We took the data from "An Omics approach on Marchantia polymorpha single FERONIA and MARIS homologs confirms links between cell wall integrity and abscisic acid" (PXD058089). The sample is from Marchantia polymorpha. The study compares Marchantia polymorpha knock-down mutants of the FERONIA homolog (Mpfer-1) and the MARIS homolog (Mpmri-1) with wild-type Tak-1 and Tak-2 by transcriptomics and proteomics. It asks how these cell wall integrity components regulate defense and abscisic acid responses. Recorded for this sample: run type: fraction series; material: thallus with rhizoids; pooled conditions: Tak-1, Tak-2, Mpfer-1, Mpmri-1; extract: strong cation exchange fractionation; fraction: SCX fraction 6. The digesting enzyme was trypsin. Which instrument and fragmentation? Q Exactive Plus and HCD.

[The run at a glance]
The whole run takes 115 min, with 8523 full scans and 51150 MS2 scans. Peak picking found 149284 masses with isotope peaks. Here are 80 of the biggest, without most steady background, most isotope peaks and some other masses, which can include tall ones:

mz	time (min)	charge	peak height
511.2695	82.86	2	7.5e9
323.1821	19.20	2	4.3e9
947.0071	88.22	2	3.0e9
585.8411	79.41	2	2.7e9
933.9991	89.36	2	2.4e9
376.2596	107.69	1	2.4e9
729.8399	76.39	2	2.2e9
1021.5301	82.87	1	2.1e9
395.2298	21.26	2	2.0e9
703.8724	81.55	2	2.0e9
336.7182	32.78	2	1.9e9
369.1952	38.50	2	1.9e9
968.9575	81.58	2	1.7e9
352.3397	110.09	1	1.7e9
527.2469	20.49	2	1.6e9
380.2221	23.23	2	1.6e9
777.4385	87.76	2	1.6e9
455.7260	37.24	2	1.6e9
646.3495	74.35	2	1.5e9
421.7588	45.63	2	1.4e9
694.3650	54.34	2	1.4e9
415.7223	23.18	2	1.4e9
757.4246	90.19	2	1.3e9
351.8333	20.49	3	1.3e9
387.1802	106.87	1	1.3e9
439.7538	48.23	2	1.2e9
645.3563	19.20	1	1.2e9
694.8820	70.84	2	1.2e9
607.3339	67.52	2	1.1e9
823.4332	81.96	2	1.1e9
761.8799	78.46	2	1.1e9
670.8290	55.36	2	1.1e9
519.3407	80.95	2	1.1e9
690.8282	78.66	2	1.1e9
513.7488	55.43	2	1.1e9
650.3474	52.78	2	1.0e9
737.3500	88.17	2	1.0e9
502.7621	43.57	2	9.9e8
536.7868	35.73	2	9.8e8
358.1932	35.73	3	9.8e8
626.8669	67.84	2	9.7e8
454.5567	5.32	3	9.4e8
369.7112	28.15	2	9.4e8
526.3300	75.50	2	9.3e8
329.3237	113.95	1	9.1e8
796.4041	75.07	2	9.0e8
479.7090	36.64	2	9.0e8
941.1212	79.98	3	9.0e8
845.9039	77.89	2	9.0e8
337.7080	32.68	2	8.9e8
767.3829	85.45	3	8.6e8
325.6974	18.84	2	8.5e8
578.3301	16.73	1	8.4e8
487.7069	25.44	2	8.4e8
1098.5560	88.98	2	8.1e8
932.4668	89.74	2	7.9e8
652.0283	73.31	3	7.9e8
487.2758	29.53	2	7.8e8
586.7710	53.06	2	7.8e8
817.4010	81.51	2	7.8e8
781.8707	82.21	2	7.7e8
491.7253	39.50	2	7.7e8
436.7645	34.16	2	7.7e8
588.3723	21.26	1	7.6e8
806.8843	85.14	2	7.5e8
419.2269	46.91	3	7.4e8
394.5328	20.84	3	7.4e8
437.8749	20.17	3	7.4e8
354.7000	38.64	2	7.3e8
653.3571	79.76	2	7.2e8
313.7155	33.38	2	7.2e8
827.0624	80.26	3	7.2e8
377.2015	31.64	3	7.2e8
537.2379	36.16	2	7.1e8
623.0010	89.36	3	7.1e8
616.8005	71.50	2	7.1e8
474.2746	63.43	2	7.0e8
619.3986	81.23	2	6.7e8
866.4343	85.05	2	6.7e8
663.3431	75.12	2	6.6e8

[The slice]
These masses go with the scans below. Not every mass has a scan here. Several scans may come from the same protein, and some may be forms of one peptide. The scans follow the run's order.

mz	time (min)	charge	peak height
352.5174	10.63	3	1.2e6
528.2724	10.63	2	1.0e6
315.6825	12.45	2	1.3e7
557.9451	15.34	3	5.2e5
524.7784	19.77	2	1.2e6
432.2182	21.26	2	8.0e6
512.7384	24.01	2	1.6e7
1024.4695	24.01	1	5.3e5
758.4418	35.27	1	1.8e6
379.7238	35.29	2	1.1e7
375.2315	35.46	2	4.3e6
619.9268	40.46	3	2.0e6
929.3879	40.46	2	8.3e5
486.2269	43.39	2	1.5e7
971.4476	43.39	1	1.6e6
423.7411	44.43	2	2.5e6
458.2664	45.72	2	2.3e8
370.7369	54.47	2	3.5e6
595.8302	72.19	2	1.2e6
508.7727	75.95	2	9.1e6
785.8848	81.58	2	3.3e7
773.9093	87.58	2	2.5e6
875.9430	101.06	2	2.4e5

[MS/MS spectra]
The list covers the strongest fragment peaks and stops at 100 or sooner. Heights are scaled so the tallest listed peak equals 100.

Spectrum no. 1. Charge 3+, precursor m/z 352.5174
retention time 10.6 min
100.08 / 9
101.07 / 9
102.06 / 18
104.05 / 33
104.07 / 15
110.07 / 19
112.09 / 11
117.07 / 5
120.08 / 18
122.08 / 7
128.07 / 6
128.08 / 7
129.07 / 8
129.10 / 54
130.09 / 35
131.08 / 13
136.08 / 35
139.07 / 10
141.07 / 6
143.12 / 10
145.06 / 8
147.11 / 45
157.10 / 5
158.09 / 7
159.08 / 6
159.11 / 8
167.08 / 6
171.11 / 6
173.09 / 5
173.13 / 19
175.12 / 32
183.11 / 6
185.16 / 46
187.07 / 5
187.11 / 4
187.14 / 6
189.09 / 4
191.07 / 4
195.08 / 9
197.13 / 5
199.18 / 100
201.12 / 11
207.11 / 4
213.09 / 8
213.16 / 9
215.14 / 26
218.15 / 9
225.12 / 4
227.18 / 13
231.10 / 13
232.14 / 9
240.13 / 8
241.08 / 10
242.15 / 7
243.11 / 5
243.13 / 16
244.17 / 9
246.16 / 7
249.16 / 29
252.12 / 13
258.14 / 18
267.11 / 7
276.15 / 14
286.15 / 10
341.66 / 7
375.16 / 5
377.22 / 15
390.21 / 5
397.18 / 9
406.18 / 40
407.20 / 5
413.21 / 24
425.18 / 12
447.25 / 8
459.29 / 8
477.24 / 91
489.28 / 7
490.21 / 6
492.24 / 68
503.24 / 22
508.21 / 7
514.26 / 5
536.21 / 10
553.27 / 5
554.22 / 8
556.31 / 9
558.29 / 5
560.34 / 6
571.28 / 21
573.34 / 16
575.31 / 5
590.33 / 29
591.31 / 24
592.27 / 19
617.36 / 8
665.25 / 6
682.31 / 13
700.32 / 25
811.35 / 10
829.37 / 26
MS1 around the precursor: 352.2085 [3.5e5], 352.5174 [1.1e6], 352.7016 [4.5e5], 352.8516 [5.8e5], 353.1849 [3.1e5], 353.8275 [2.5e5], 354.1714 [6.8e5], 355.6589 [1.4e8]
Sequences that fit:
1. IIEEGTHEK, probability 99%
From: Uncharacterized protein (Mp_1g19940, A0AAF6AS35)
Interpreted peaks:
102.06  imm E
110.07  imm H
129.10  y1-H2O+
130.09  y1-NH3+
147.11  y1+
199.18  a2+
207.11  y3++
227.18  b2+
258.14  y2-H2O+
276.15  y2+
286.15  y5++
341.66  y6-H2O++
406.18  y7-H2O++
413.21  y3+
425.18  internal EGTH
514.26  y4+
553.27  y5-H2O+
571.28  y5+
682.31  y6-H2O+
700.32  y6+
811.35  y7-H2O+
829.37  y7+

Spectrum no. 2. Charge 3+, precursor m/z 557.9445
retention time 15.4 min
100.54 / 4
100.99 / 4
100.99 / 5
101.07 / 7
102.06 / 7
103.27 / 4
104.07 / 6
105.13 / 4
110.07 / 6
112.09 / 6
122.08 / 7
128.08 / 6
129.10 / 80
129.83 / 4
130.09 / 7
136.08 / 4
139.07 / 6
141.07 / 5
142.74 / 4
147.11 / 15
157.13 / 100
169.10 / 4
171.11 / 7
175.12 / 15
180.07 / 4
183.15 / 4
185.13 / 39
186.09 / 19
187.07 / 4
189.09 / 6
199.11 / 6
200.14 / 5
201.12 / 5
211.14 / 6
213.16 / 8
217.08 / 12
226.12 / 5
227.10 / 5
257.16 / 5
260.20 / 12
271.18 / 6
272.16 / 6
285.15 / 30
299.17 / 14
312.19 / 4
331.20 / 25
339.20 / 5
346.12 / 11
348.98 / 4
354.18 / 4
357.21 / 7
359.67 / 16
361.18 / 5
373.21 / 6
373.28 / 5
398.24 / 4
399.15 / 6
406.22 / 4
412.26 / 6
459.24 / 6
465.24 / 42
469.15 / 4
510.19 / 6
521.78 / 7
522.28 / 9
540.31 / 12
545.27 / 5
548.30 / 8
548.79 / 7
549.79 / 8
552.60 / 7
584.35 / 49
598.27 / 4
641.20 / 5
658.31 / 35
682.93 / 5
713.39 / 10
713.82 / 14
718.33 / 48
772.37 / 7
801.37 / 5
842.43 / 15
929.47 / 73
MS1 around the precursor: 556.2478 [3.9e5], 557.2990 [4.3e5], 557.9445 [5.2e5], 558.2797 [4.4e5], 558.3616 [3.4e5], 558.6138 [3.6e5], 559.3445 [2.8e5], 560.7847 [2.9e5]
Sequences that fit:
1. KVEPEGDAKPEETSR, probability 90%
From: C3H1-type domain-containing protein (AXG93_3661s1340, A0A176VJI4)
Interpreted peaks:
102.06  imm E
112.09  imm R-NH3
175.12  y1+
211.14  b2-NH3+
339.20  b3-H2O+
357.21  b3+
359.67  y6++
459.24  y8++
545.27  y10++
658.31  y12++
713.82  y13-H2O++
718.33  y6+
772.37  y14++

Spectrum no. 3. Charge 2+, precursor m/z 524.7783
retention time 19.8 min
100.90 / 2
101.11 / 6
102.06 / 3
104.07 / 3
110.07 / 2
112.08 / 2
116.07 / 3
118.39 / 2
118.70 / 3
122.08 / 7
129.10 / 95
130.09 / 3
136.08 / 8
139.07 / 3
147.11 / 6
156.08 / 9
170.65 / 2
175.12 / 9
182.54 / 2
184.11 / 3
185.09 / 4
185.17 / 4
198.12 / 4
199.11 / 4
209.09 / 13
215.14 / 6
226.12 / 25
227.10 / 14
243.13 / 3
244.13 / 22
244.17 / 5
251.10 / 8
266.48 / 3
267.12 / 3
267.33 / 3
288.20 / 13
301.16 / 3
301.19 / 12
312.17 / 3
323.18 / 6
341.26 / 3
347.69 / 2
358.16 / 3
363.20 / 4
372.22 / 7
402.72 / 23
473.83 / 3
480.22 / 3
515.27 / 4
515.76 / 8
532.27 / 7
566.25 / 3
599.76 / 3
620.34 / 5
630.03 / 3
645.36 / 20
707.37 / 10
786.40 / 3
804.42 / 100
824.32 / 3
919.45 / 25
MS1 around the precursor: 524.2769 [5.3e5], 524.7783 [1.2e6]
Sequences that fit:
1. KDPSTFAGPK isolated at M+1, probability 99%
From: C3H1-type domain-containing protein (AXG93_3661s1340, A0A176VJI4)
Interpreted peaks:
101.11  a1+
129.10  y1-H2O+
130.09  y1-NH3+
147.11  y1+
185.09  internal PS
226.12  b2-H2O+
227.10  b2-NH3+
244.13  b2+
244.17  y2+
301.19  y3+
372.22  y4+
402.72  y8++
515.27  parent-H2O++
515.76  parent-NH3++
620.34  y6+
707.37  y7+
804.42  y8+
919.45  y9+

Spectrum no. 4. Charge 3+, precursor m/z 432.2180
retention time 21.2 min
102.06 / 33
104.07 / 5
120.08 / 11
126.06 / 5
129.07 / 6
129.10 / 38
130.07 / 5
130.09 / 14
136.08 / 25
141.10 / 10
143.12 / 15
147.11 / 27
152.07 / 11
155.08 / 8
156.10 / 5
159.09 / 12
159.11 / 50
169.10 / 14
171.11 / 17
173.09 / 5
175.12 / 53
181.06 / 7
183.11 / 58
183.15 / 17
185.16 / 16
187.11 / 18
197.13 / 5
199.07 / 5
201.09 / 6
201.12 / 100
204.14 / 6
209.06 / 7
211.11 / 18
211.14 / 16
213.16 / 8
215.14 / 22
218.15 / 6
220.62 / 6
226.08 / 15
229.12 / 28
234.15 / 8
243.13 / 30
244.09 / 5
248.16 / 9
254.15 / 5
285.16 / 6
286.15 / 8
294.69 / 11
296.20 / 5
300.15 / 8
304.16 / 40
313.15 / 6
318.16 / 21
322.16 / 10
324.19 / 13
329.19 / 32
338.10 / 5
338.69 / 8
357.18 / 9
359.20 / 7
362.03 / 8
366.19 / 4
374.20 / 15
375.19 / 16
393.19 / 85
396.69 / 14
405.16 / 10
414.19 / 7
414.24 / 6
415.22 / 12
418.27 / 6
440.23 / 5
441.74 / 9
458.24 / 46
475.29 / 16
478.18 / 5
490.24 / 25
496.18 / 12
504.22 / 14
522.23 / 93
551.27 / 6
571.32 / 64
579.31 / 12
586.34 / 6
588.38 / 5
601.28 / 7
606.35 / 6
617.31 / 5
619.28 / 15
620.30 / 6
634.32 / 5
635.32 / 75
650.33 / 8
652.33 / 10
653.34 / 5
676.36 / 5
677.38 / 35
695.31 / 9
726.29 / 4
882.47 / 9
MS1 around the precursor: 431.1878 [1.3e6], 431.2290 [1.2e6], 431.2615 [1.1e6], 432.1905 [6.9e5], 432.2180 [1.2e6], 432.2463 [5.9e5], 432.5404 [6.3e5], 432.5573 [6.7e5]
Sequences that fit: not identified

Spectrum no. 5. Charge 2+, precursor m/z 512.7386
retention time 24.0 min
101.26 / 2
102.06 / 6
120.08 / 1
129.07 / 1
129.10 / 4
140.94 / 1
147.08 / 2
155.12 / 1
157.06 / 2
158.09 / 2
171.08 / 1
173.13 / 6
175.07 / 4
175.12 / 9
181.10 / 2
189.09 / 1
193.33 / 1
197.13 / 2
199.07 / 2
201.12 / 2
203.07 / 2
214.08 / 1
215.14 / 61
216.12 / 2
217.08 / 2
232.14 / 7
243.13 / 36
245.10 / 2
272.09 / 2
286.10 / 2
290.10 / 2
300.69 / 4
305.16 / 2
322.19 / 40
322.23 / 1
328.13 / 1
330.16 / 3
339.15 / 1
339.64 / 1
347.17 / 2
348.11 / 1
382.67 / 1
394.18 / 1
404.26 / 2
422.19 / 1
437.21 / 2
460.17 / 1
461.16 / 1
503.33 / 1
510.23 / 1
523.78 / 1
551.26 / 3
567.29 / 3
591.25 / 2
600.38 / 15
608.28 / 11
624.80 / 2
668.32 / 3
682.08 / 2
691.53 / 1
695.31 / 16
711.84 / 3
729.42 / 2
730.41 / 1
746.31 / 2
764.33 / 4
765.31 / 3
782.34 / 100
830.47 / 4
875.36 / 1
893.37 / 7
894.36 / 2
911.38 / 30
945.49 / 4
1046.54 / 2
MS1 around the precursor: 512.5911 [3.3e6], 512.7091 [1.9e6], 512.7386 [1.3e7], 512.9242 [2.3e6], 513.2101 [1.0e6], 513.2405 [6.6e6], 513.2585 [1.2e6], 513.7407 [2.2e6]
Sequences that fit:
1. IESSGNDFR, probability 99%
From: trans-cinnamate 4-monooxygenase (AXG93_4278s1090, A0A176W1Z6)
Interpreted peaks:
102.06  imm E
120.08  imm F
147.08  internal SS-CO
157.06  internal SS-H2O
158.09  y1-NH3+
175.07  internal SS
175.12  y1+
189.09  internal ES-CO
199.07  internal ES-H2O
215.14  a2+
217.08  internal ES
243.13  b2+
305.16  y2-NH3+
322.19  y2+
330.16  b3+
339.15  y6-H2O++
339.64  y6-NH3++
382.67  y7-H2O++
437.21  y3+
551.26  y4+
591.25  y5-NH3+
608.28  y5+
695.31  y6+
764.33  y7-H2O+
765.31  y7-NH3+
782.34  y7+
893.37  y8-H2O+
894.36  y8-NH3+
911.38  y8+
Likely also present: LSSDSTDTEPVTKR (3+, m/z 512.59): b2+ 201.12, y3+ 404.26, y4+ 503.33, y5+ 600.38, y6+ 729.42, y7+ 830.47, y8+ 945.49, y9+ 1046.54

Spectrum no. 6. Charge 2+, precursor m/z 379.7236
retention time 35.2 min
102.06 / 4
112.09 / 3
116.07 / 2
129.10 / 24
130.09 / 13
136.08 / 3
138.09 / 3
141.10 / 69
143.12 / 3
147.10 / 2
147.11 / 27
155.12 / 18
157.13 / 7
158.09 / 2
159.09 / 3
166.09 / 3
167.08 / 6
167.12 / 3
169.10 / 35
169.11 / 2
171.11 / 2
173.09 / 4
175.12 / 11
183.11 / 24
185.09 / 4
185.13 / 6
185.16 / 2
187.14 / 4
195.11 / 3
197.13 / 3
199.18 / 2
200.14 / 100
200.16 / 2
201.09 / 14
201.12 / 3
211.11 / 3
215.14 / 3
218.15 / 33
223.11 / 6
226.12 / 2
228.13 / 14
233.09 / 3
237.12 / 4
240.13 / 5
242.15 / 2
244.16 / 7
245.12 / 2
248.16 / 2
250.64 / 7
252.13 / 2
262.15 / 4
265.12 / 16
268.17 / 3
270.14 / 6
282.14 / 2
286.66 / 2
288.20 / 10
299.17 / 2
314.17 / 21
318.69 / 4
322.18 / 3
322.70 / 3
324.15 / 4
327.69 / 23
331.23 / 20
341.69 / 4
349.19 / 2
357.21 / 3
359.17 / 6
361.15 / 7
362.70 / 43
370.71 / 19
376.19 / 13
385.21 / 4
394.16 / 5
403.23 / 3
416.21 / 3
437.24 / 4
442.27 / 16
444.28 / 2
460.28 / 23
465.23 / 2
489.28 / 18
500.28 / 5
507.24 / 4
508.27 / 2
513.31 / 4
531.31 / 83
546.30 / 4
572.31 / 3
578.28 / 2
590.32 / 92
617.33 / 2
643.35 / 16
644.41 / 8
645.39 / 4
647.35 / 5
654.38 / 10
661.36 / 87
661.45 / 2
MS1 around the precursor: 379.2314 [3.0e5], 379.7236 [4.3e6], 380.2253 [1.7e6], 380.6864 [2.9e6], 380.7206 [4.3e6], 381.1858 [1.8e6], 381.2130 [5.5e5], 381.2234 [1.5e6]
Sequences that fit:
1. NLAELAK, probability 99%
From: trans-cinnamate 4-monooxygenase (AXG93_4278s1090, A0A176W1Z6)
Interpreted peaks:
102.06  imm E
129.10  y1-H2O+
130.09  y1-NH3+
147.11  y1+
200.14  a2+
201.12  y2-NH3+
211.11  b2-NH3+
218.15  y2+
228.13  b2+
282.14  b3-NH3+
299.17  b3+
314.17  internal LAE
322.70  y6++
331.23  y3+
385.21  internal AELA
442.27  y4-H2O+
460.28  y4+
513.31  y5-H2O+
531.31  y5+

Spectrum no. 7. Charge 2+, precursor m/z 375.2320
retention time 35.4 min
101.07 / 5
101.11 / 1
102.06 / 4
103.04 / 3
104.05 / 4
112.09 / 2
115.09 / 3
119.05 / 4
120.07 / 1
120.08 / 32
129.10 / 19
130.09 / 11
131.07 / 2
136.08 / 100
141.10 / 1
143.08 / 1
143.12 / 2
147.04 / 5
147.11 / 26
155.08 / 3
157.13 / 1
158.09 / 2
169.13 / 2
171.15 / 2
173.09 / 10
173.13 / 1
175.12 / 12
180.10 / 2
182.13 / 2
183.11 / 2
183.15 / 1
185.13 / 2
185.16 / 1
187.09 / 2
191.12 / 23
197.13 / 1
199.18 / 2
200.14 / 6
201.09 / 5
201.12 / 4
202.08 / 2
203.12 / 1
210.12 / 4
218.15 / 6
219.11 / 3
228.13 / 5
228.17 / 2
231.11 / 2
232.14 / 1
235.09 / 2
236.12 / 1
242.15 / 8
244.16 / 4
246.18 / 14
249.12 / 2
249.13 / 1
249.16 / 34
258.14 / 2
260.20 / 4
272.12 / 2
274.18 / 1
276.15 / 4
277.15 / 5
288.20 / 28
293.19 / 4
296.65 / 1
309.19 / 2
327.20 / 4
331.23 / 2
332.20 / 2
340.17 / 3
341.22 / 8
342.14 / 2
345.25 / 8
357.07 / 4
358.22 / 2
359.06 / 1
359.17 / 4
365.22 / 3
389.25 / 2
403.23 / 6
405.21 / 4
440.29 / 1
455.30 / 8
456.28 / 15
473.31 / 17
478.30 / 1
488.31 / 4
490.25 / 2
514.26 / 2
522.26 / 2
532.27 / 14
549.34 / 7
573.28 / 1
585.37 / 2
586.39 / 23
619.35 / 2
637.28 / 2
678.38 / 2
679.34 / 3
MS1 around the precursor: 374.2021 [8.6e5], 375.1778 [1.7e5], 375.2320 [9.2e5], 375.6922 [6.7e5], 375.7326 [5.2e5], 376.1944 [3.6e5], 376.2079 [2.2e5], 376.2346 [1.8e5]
Sequences that fit: not identified

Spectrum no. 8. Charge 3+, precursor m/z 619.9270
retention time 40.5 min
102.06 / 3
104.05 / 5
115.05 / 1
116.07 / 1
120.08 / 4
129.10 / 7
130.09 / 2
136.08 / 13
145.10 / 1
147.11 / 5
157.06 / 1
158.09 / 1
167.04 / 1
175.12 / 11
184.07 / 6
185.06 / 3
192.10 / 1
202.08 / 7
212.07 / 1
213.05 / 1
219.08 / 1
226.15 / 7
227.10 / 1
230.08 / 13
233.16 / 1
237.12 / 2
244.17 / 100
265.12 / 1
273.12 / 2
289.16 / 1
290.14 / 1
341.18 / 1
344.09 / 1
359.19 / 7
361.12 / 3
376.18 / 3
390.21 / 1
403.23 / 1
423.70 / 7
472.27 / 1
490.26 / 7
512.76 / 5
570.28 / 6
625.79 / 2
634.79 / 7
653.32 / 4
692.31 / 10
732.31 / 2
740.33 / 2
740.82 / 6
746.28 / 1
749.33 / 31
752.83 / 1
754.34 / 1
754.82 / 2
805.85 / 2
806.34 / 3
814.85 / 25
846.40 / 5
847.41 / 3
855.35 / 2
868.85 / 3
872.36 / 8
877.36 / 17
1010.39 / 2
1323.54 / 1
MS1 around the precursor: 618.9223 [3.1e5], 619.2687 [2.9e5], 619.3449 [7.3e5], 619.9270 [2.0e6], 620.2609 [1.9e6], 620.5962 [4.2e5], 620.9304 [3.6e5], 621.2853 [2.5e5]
Sequences that fit:
1. NDMNDEDRNTYSLDR, probability 99%
From: C3H1-type domain-containing protein (AXG93_3661s1340, A0A176VJI4)
Interpreted peaks:
102.06  imm E
104.05  imm M
136.08  imm Y
158.09  y1-NH3+
175.12  y1+
202.08  a2+
212.07  b2-H2O+
213.05  b2-NH3+
230.08  b2+
237.12  y4-NH3++
265.12  internal TY
273.12  y2-NH3+
290.14  y2+
344.09  b3-NH3+
361.12  b3+
403.23  y3+
490.26  y4+
512.76  y8++
570.28  y9++
625.79  y10-H2O++
634.79  y10++
653.32  y5+
692.31  y11++
740.33  y12-H2O++
740.82  y12-NH3++
749.33  y12++
805.85  y13-H2O++
806.34  y13-NH3++
814.85  y13++
872.36  y14++

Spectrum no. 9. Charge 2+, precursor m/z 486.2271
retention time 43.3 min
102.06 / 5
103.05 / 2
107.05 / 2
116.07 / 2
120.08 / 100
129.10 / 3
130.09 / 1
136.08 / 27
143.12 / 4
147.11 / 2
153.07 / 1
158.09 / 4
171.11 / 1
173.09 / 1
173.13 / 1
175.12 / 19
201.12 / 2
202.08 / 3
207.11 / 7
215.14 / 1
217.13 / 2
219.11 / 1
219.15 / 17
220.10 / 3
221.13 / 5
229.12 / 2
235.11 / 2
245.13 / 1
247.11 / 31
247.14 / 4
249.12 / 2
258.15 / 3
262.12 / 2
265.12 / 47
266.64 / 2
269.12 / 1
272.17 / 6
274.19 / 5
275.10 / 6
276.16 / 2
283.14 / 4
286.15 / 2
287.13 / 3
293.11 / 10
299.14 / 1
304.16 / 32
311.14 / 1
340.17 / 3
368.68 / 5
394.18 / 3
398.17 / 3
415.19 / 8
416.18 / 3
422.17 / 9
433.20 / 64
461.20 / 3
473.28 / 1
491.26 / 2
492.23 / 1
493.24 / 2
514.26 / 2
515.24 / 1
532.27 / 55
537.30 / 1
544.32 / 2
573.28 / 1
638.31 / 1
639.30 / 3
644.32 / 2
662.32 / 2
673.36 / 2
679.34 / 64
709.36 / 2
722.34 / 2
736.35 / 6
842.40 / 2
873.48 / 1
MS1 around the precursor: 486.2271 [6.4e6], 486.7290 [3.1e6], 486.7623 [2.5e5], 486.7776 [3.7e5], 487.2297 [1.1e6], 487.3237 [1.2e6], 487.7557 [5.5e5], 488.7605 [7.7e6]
Sequences that fit:
1. EYFVEER, probability 99%
From: trans-cinnamate 4-monooxygenase (AXG93_4278s1090, A0A176W1Z6)
Interpreted peaks:
102.06  a1+
120.08  imm F
136.08  imm Y
158.09  y1-NH3+
175.12  y1+
201.12  internal VE-CO
219.15  internal FV-CO
229.12  internal VE
247.14  internal FV
265.12  a2+
266.64  y4++
275.10  b2-H2O+
283.14  internal YF-CO
286.15  y2-H2O+
287.13  y2-NH3+
293.11  b2+
304.16  y2+
311.14  internal YF
340.17  y5++
415.19  y3-H2O+
416.18  y3-NH3+
422.17  b3-H2O+
433.20  y3+
514.26  y4-H2O+
515.24  y4-NH3+
532.27  y4+
662.32  y5-NH3+
679.34  y5+
842.40  y6+

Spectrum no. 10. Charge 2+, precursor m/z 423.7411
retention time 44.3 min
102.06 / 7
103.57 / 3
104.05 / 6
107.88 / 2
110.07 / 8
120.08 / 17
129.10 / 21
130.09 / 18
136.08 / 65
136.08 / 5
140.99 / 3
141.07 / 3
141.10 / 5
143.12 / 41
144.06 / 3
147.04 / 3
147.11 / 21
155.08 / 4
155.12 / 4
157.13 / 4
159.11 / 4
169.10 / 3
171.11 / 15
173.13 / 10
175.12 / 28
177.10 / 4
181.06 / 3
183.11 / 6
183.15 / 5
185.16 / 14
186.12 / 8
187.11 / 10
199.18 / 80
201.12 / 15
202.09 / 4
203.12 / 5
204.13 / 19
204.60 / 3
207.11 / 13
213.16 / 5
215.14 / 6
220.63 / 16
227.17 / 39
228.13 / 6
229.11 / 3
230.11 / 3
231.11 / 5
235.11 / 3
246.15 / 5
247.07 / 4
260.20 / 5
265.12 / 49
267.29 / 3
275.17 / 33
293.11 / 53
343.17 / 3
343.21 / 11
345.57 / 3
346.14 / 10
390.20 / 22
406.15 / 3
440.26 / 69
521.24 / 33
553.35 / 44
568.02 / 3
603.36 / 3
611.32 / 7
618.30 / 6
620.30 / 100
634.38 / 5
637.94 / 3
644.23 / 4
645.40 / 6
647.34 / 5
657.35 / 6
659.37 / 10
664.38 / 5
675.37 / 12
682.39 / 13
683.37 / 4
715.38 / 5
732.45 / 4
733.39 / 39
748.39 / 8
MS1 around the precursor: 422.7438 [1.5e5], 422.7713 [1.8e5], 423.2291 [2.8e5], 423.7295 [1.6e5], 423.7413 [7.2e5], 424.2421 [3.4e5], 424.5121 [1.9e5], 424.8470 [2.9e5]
Sequences that fit:
1. ILVMDAGK, probability 99%
From: Uncharacterized protein (Mp_1g19940, A0AAF6AS35)
Interpreted peaks:
104.05  imm M
129.10  y1-H2O+
130.09  y1-NH3+
147.11  y1+
186.12  y2-H2O+
187.11  y2-NH3+
199.18  a2+
204.13  y2+
227.17  b2+
275.17  y3+
346.14  internal VMD
390.20  y4+
521.24  y5+
620.30  y6+
715.38  y7-H2O+
733.39  y7+

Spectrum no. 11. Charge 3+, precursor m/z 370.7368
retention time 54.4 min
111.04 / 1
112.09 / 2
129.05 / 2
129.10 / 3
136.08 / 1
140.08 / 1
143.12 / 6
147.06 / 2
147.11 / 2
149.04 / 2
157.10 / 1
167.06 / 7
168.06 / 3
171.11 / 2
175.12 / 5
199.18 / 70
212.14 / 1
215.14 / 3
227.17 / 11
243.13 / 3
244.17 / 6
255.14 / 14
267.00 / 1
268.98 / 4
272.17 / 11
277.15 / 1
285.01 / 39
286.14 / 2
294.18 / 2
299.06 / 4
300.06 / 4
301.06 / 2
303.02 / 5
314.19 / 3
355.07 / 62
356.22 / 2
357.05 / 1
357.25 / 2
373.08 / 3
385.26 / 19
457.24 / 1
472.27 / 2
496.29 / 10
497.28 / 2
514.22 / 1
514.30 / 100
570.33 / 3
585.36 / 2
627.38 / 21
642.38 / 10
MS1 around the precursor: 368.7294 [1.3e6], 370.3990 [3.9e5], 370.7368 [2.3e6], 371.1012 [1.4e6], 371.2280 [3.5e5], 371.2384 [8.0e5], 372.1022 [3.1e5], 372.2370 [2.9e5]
Sequences that fit: unassigned

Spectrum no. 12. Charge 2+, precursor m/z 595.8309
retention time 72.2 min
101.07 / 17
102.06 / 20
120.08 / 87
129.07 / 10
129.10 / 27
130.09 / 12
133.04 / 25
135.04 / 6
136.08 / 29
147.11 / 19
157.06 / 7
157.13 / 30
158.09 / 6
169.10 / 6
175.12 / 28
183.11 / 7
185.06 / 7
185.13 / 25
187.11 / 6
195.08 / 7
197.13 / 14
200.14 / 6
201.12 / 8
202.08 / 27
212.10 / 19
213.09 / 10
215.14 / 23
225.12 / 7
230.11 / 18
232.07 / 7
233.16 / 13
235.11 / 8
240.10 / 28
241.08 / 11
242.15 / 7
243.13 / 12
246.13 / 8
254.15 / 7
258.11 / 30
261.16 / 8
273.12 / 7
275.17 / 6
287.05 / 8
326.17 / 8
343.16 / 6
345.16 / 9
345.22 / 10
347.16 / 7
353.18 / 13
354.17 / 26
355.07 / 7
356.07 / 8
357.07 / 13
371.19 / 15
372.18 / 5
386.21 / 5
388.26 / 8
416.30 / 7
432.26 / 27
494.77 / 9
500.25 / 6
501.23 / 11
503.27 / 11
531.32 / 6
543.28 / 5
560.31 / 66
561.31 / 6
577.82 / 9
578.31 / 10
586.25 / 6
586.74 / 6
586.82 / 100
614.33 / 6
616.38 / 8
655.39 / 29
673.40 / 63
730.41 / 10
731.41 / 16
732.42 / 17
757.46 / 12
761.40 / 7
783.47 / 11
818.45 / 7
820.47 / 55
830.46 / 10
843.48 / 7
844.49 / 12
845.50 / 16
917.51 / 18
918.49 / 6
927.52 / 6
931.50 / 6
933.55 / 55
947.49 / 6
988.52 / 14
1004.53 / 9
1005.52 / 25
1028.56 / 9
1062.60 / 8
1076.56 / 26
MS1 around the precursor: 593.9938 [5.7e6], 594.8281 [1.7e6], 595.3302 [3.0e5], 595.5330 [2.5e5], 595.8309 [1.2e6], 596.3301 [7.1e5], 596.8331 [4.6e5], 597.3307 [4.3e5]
Sequences that fit:
1. QELFIQSGLR, probability 99%
From: C3H1-type domain-containing protein (AXG93_3661s1340, A0A176VJI4)
Interpreted peaks:
101.07  a1+
102.06  imm E
120.08  imm F
158.09  y1-NH3+
175.12  y1+
215.14  internal EL-CO
225.12  internal EL-H2O
230.11  a2+
233.16  internal LF-CO
240.10  b2-H2O+
241.08  b2-NH3+
242.15  internal IQ
243.13  internal EL
258.11  b2+
261.16  internal LF
273.12  internal QSG
345.22  y3+
353.18  b3-H2O+
354.17  b3-NH3+
371.19  b3+
432.26  y4+
500.25  b4-H2O+
501.23  b4-NH3+
543.28  y5-NH3+
560.31  y5+
586.82  parent-H2O++
655.39  y6-H2O+
673.40  y6+
820.47  y7+
933.55  y8+
1062.60  y9+

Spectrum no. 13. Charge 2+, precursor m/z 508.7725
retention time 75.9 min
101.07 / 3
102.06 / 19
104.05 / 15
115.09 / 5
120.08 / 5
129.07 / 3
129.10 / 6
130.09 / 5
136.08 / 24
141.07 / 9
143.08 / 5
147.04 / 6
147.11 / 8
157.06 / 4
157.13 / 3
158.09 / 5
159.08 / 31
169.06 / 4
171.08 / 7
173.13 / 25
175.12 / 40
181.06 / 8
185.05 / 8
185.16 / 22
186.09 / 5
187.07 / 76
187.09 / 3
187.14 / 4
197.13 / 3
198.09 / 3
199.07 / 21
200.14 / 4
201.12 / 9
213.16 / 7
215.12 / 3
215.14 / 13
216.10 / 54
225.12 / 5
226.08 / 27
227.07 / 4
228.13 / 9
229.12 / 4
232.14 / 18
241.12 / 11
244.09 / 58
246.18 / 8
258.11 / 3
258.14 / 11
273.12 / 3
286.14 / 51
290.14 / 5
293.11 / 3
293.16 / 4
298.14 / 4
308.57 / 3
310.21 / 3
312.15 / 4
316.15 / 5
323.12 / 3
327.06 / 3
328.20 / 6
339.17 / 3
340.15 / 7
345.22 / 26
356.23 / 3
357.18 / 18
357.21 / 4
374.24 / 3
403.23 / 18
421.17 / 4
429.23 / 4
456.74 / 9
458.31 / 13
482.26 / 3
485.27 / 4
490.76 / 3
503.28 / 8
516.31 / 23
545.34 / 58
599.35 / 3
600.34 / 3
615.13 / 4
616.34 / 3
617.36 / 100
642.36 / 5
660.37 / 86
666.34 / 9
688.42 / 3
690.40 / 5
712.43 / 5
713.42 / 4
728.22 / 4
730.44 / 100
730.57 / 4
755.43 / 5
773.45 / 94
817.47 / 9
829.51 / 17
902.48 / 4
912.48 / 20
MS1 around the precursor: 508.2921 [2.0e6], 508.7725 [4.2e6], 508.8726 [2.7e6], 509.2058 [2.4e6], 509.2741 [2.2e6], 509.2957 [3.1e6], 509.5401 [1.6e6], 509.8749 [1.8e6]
Sequences that fit:
1. NELDSILGR, probability 99%
From: trans-cinnamate 4-monooxygenase (AXG93_4278s1090, A0A176W1Z6)
Interpreted peaks:
102.06  imm E
158.09  y1-NH3+
175.12  y1+
216.10  a2+
226.08  b2-H2O+
227.07  b2-NH3+
232.14  y2+
244.09  b2+
298.14  internal LDS-H2O
316.15  internal LDS
328.20  y3-NH3+
339.17  b3-H2O+
340.15  b3-NH3+
345.22  y3+
357.18  b3+
429.23  internal LDSI
458.31  y4+
545.34  y5+
642.36  y6-H2O+
660.37  y6+
755.43  y7-H2O+
773.45  y7+
902.48  y8+
Likely also present: DAVITLIDR (2+, m/z 508.29): b2+ 187.07, b3+ 286.14, y2+ 290.14, y3+ 403.23, y4+ 516.31, y5+ 617.36, y6+ 730.44, y7+ 829.51

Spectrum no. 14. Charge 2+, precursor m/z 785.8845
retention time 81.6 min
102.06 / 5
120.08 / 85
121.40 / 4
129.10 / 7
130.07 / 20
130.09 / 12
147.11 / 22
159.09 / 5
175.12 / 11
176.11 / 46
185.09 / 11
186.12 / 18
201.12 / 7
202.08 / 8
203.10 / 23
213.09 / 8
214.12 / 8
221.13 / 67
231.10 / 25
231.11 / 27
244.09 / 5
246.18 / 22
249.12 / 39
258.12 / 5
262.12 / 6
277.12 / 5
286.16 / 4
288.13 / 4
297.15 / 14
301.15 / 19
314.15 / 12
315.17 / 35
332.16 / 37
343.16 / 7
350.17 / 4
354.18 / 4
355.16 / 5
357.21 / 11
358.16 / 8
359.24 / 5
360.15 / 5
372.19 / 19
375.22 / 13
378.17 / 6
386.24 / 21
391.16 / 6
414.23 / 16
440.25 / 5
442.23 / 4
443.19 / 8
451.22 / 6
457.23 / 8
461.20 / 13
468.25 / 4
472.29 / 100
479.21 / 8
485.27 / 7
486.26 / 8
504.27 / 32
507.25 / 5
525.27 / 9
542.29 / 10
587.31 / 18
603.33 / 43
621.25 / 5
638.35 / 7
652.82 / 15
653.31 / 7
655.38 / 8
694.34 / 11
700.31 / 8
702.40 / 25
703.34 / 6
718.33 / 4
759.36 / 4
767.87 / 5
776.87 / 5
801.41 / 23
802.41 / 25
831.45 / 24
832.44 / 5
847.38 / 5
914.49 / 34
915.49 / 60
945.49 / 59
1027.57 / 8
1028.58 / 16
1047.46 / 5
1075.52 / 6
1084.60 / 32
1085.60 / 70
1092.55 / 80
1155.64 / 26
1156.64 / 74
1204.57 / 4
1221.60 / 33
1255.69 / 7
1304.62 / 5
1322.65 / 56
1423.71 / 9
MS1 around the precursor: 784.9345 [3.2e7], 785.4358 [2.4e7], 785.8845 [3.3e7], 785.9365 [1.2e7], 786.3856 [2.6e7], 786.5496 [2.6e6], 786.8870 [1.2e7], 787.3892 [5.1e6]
Sequences that fit:
1. FTTEFNEVVEEVK, probability 99%
From: H/ACA ribonucleoprotein complex subunit 2 (AXG93_1962s1750, A0A176WDK1)
Interpreted peaks:
102.06  imm E
120.08  imm F
129.10  y1-H2O+
130.09  y1-NH3+
147.11  y1+
185.09  internal TT-H2O
203.10  internal TT
213.09  internal TE-H2O
221.13  a2+
231.10  internal TE
231.11  b2-H2O+
244.09  internal NE
246.18  y2+
249.12  b2+
262.12  internal FN
277.12  internal EF
332.16  b3-H2O+
343.16  internal NEV
350.17  b3+
357.21  y3-H2O+
358.16  internal VEE
360.15  internal TEF-H2O
375.22  y3+
378.17  internal TEF
391.16  internal EFN
442.23  internal NEVV
451.22  a4+
457.23  internal EVVE
461.20  b4-H2O+
479.21  b4+
504.27  y4+
603.33  y5+
652.82  y11-H2O++
653.31  y11-NH3++
702.40  y6+
703.34  y12-H2O++
831.45  y7+
945.49  y8+
1092.55  y9+
1204.57  y10-NH3+
1221.60  y10+
1322.65  y11+
Likely also present: ISNVAGIIVDDPSLR (2+, m/z 784.94): y1+ 175.12, b2+ 201.12, b3+ 315.17, b4+ 414.23, y4+ 472.29, b5+ 485.27, b6+ 542.29, y5+ 587.31, b7+ 655.38, y7+ 801.41, y8+ 914.49, y10+ 1084.60, y11+ 1155.64

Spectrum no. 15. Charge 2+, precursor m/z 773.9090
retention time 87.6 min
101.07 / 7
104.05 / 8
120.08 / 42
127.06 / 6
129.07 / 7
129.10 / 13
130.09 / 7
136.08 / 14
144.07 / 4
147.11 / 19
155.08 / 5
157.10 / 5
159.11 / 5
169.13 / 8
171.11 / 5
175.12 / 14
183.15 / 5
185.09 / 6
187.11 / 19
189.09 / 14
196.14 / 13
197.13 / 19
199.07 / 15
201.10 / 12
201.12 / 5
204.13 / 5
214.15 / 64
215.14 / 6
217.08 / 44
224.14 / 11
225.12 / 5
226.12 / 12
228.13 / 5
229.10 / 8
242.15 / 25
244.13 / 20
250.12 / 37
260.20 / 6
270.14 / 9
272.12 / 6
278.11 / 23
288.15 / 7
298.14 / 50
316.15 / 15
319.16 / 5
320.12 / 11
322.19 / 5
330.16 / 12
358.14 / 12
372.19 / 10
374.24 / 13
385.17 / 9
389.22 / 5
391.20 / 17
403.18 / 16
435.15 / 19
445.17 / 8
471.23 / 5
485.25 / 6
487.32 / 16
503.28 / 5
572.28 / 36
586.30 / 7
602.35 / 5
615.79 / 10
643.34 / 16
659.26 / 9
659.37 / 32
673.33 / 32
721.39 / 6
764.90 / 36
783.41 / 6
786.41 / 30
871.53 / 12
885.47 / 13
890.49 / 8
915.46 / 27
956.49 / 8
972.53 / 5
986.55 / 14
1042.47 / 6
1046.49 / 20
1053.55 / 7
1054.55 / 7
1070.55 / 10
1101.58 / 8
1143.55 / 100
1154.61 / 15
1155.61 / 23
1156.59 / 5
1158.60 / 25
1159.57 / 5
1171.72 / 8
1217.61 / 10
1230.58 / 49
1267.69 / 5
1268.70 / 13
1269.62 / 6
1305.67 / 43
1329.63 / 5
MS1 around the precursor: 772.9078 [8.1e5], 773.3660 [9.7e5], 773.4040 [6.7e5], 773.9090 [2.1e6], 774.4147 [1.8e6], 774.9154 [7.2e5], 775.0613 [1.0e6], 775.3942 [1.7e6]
Sequences that fit:
1. QIFGDDVLGDINIK, probability 99%
From: GHMP kinase C-terminal domain-containing protein (AXG93_3217s1110, A0A176VY67)
Interpreted peaks:
101.07  a1+
120.08  imm F
129.10  y1-H2O+
130.09  y1-NH3+
147.11  y1+
214.15  a2+
224.14  b2-H2O+
225.12  b2-NH3+
242.15  b2+
260.20  y2+
320.12  internal FGD
372.19  b3-NH3+
374.24  y3+
389.22  b3+
435.15  internal FGDD
487.32  y4+
602.35  y5+
659.26  b6-NH3+
659.37  y6+
764.90  parent-H2O++
871.53  y8+
986.55  y9+
1101.58  y10+
1158.60  y11+
1305.67  y12+
Likely also present: TDIFNALEGGPLDGK (2+, m/z 773.89): y2+ 204.13, b2+ 217.08, y3+ 319.16, b3+ 330.16, y7+ 643.34, y9+ 885.47, y11+ 1070.55, y12+ 1217.61

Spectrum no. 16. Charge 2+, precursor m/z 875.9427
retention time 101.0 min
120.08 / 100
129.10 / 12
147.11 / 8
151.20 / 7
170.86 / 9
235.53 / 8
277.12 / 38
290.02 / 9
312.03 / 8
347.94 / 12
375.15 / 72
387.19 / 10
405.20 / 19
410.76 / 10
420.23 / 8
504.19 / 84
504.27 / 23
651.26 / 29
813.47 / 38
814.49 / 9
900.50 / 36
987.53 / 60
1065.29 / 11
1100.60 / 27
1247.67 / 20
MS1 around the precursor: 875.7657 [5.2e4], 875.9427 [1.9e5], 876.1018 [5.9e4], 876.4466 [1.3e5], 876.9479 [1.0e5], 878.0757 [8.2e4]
Sequences that fit: unidentified

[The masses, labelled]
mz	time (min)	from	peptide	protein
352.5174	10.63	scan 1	IIEEGTHEK	Uncharacterized protein (A0AAF6AS35)
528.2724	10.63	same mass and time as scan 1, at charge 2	IIEEGTHEK	Uncharacterized protein (A0AAF6AS35)
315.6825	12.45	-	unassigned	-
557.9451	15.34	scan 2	KVEPEGDAKPEETSR	C3H1-type domain-containing protein (A0A176VJI4)
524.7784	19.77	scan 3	KDPSTFAGPK isolated at M+1	C3H1-type domain-containing protein (A0A176VJI4)
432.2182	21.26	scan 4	unassigned	-
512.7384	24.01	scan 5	IESSGNDFR	trans-cinnamate 4-monooxygenase (A0A176W1Z6)
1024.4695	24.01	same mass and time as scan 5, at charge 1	IESSGNDFR	trans-cinnamate 4-monooxygenase (A0A176W1Z6)
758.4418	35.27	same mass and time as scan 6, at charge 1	NLAELAK	trans-cinnamate 4-monooxygenase (A0A176W1Z6)
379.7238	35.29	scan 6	NLAELAK	trans-cinnamate 4-monooxygenase (A0A176W1Z6)
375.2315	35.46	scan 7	unassigned	-
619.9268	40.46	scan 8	NDMNDEDRNTYSLDR	C3H1-type domain-containing protein (A0A176VJI4)
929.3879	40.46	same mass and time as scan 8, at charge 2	NDMNDEDRNTYSLDR	C3H1-type domain-containing protein (A0A176VJI4)
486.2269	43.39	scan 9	EYFVEER	trans-cinnamate 4-monooxygenase (A0A176W1Z6)
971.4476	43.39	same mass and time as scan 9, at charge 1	EYFVEER	trans-cinnamate 4-monooxygenase (A0A176W1Z6)
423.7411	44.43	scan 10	ILVMDAGK	Uncharacterized protein (A0AAF6AS35)
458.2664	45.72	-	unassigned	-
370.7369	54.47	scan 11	unassigned	-
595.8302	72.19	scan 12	QELFIQSGLR	C3H1-type domain-containing protein (A0A176VJI4)
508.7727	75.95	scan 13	NELDSILGR	trans-cinnamate 4-monooxygenase (A0A176W1Z6)
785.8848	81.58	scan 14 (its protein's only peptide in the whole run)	FTTEFNEVVEEVK	H/ACA ribonucleoprotein complex subunit 2 (A0A176WDK1) (rests on one peptide)
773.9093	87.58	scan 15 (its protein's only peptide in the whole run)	QIFGDDVLGDINIK	GHMP kinase C-terminal domain-containing protein (A0A176VY67) (rests on one peptide)
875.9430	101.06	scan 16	unassigned	-

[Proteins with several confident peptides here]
- Scans 1 and 10: 2 peptides of Uncharacterized protein (Mp_1g19940, A0AAF6AS35). These scans cover residues 643-659 of its 686 residues.
- Scans 2, 3, 8 and 12: 4 peptides of C3H1-type domain-containing protein (AXG93_3661s1340, A0A176VJI4). These scans cover residues 411-420, 518-527, 625-639 and 700-714 of its 803 residues.
- Scans 5, 6, 9 and 13: 4 peptides of trans-cinnamate 4-monooxygenase (AXG93_4278s1090, A0A176W1Z6). These scans cover residues 240-246, 438-444, 516-524 and 608-616 of its 685 residues.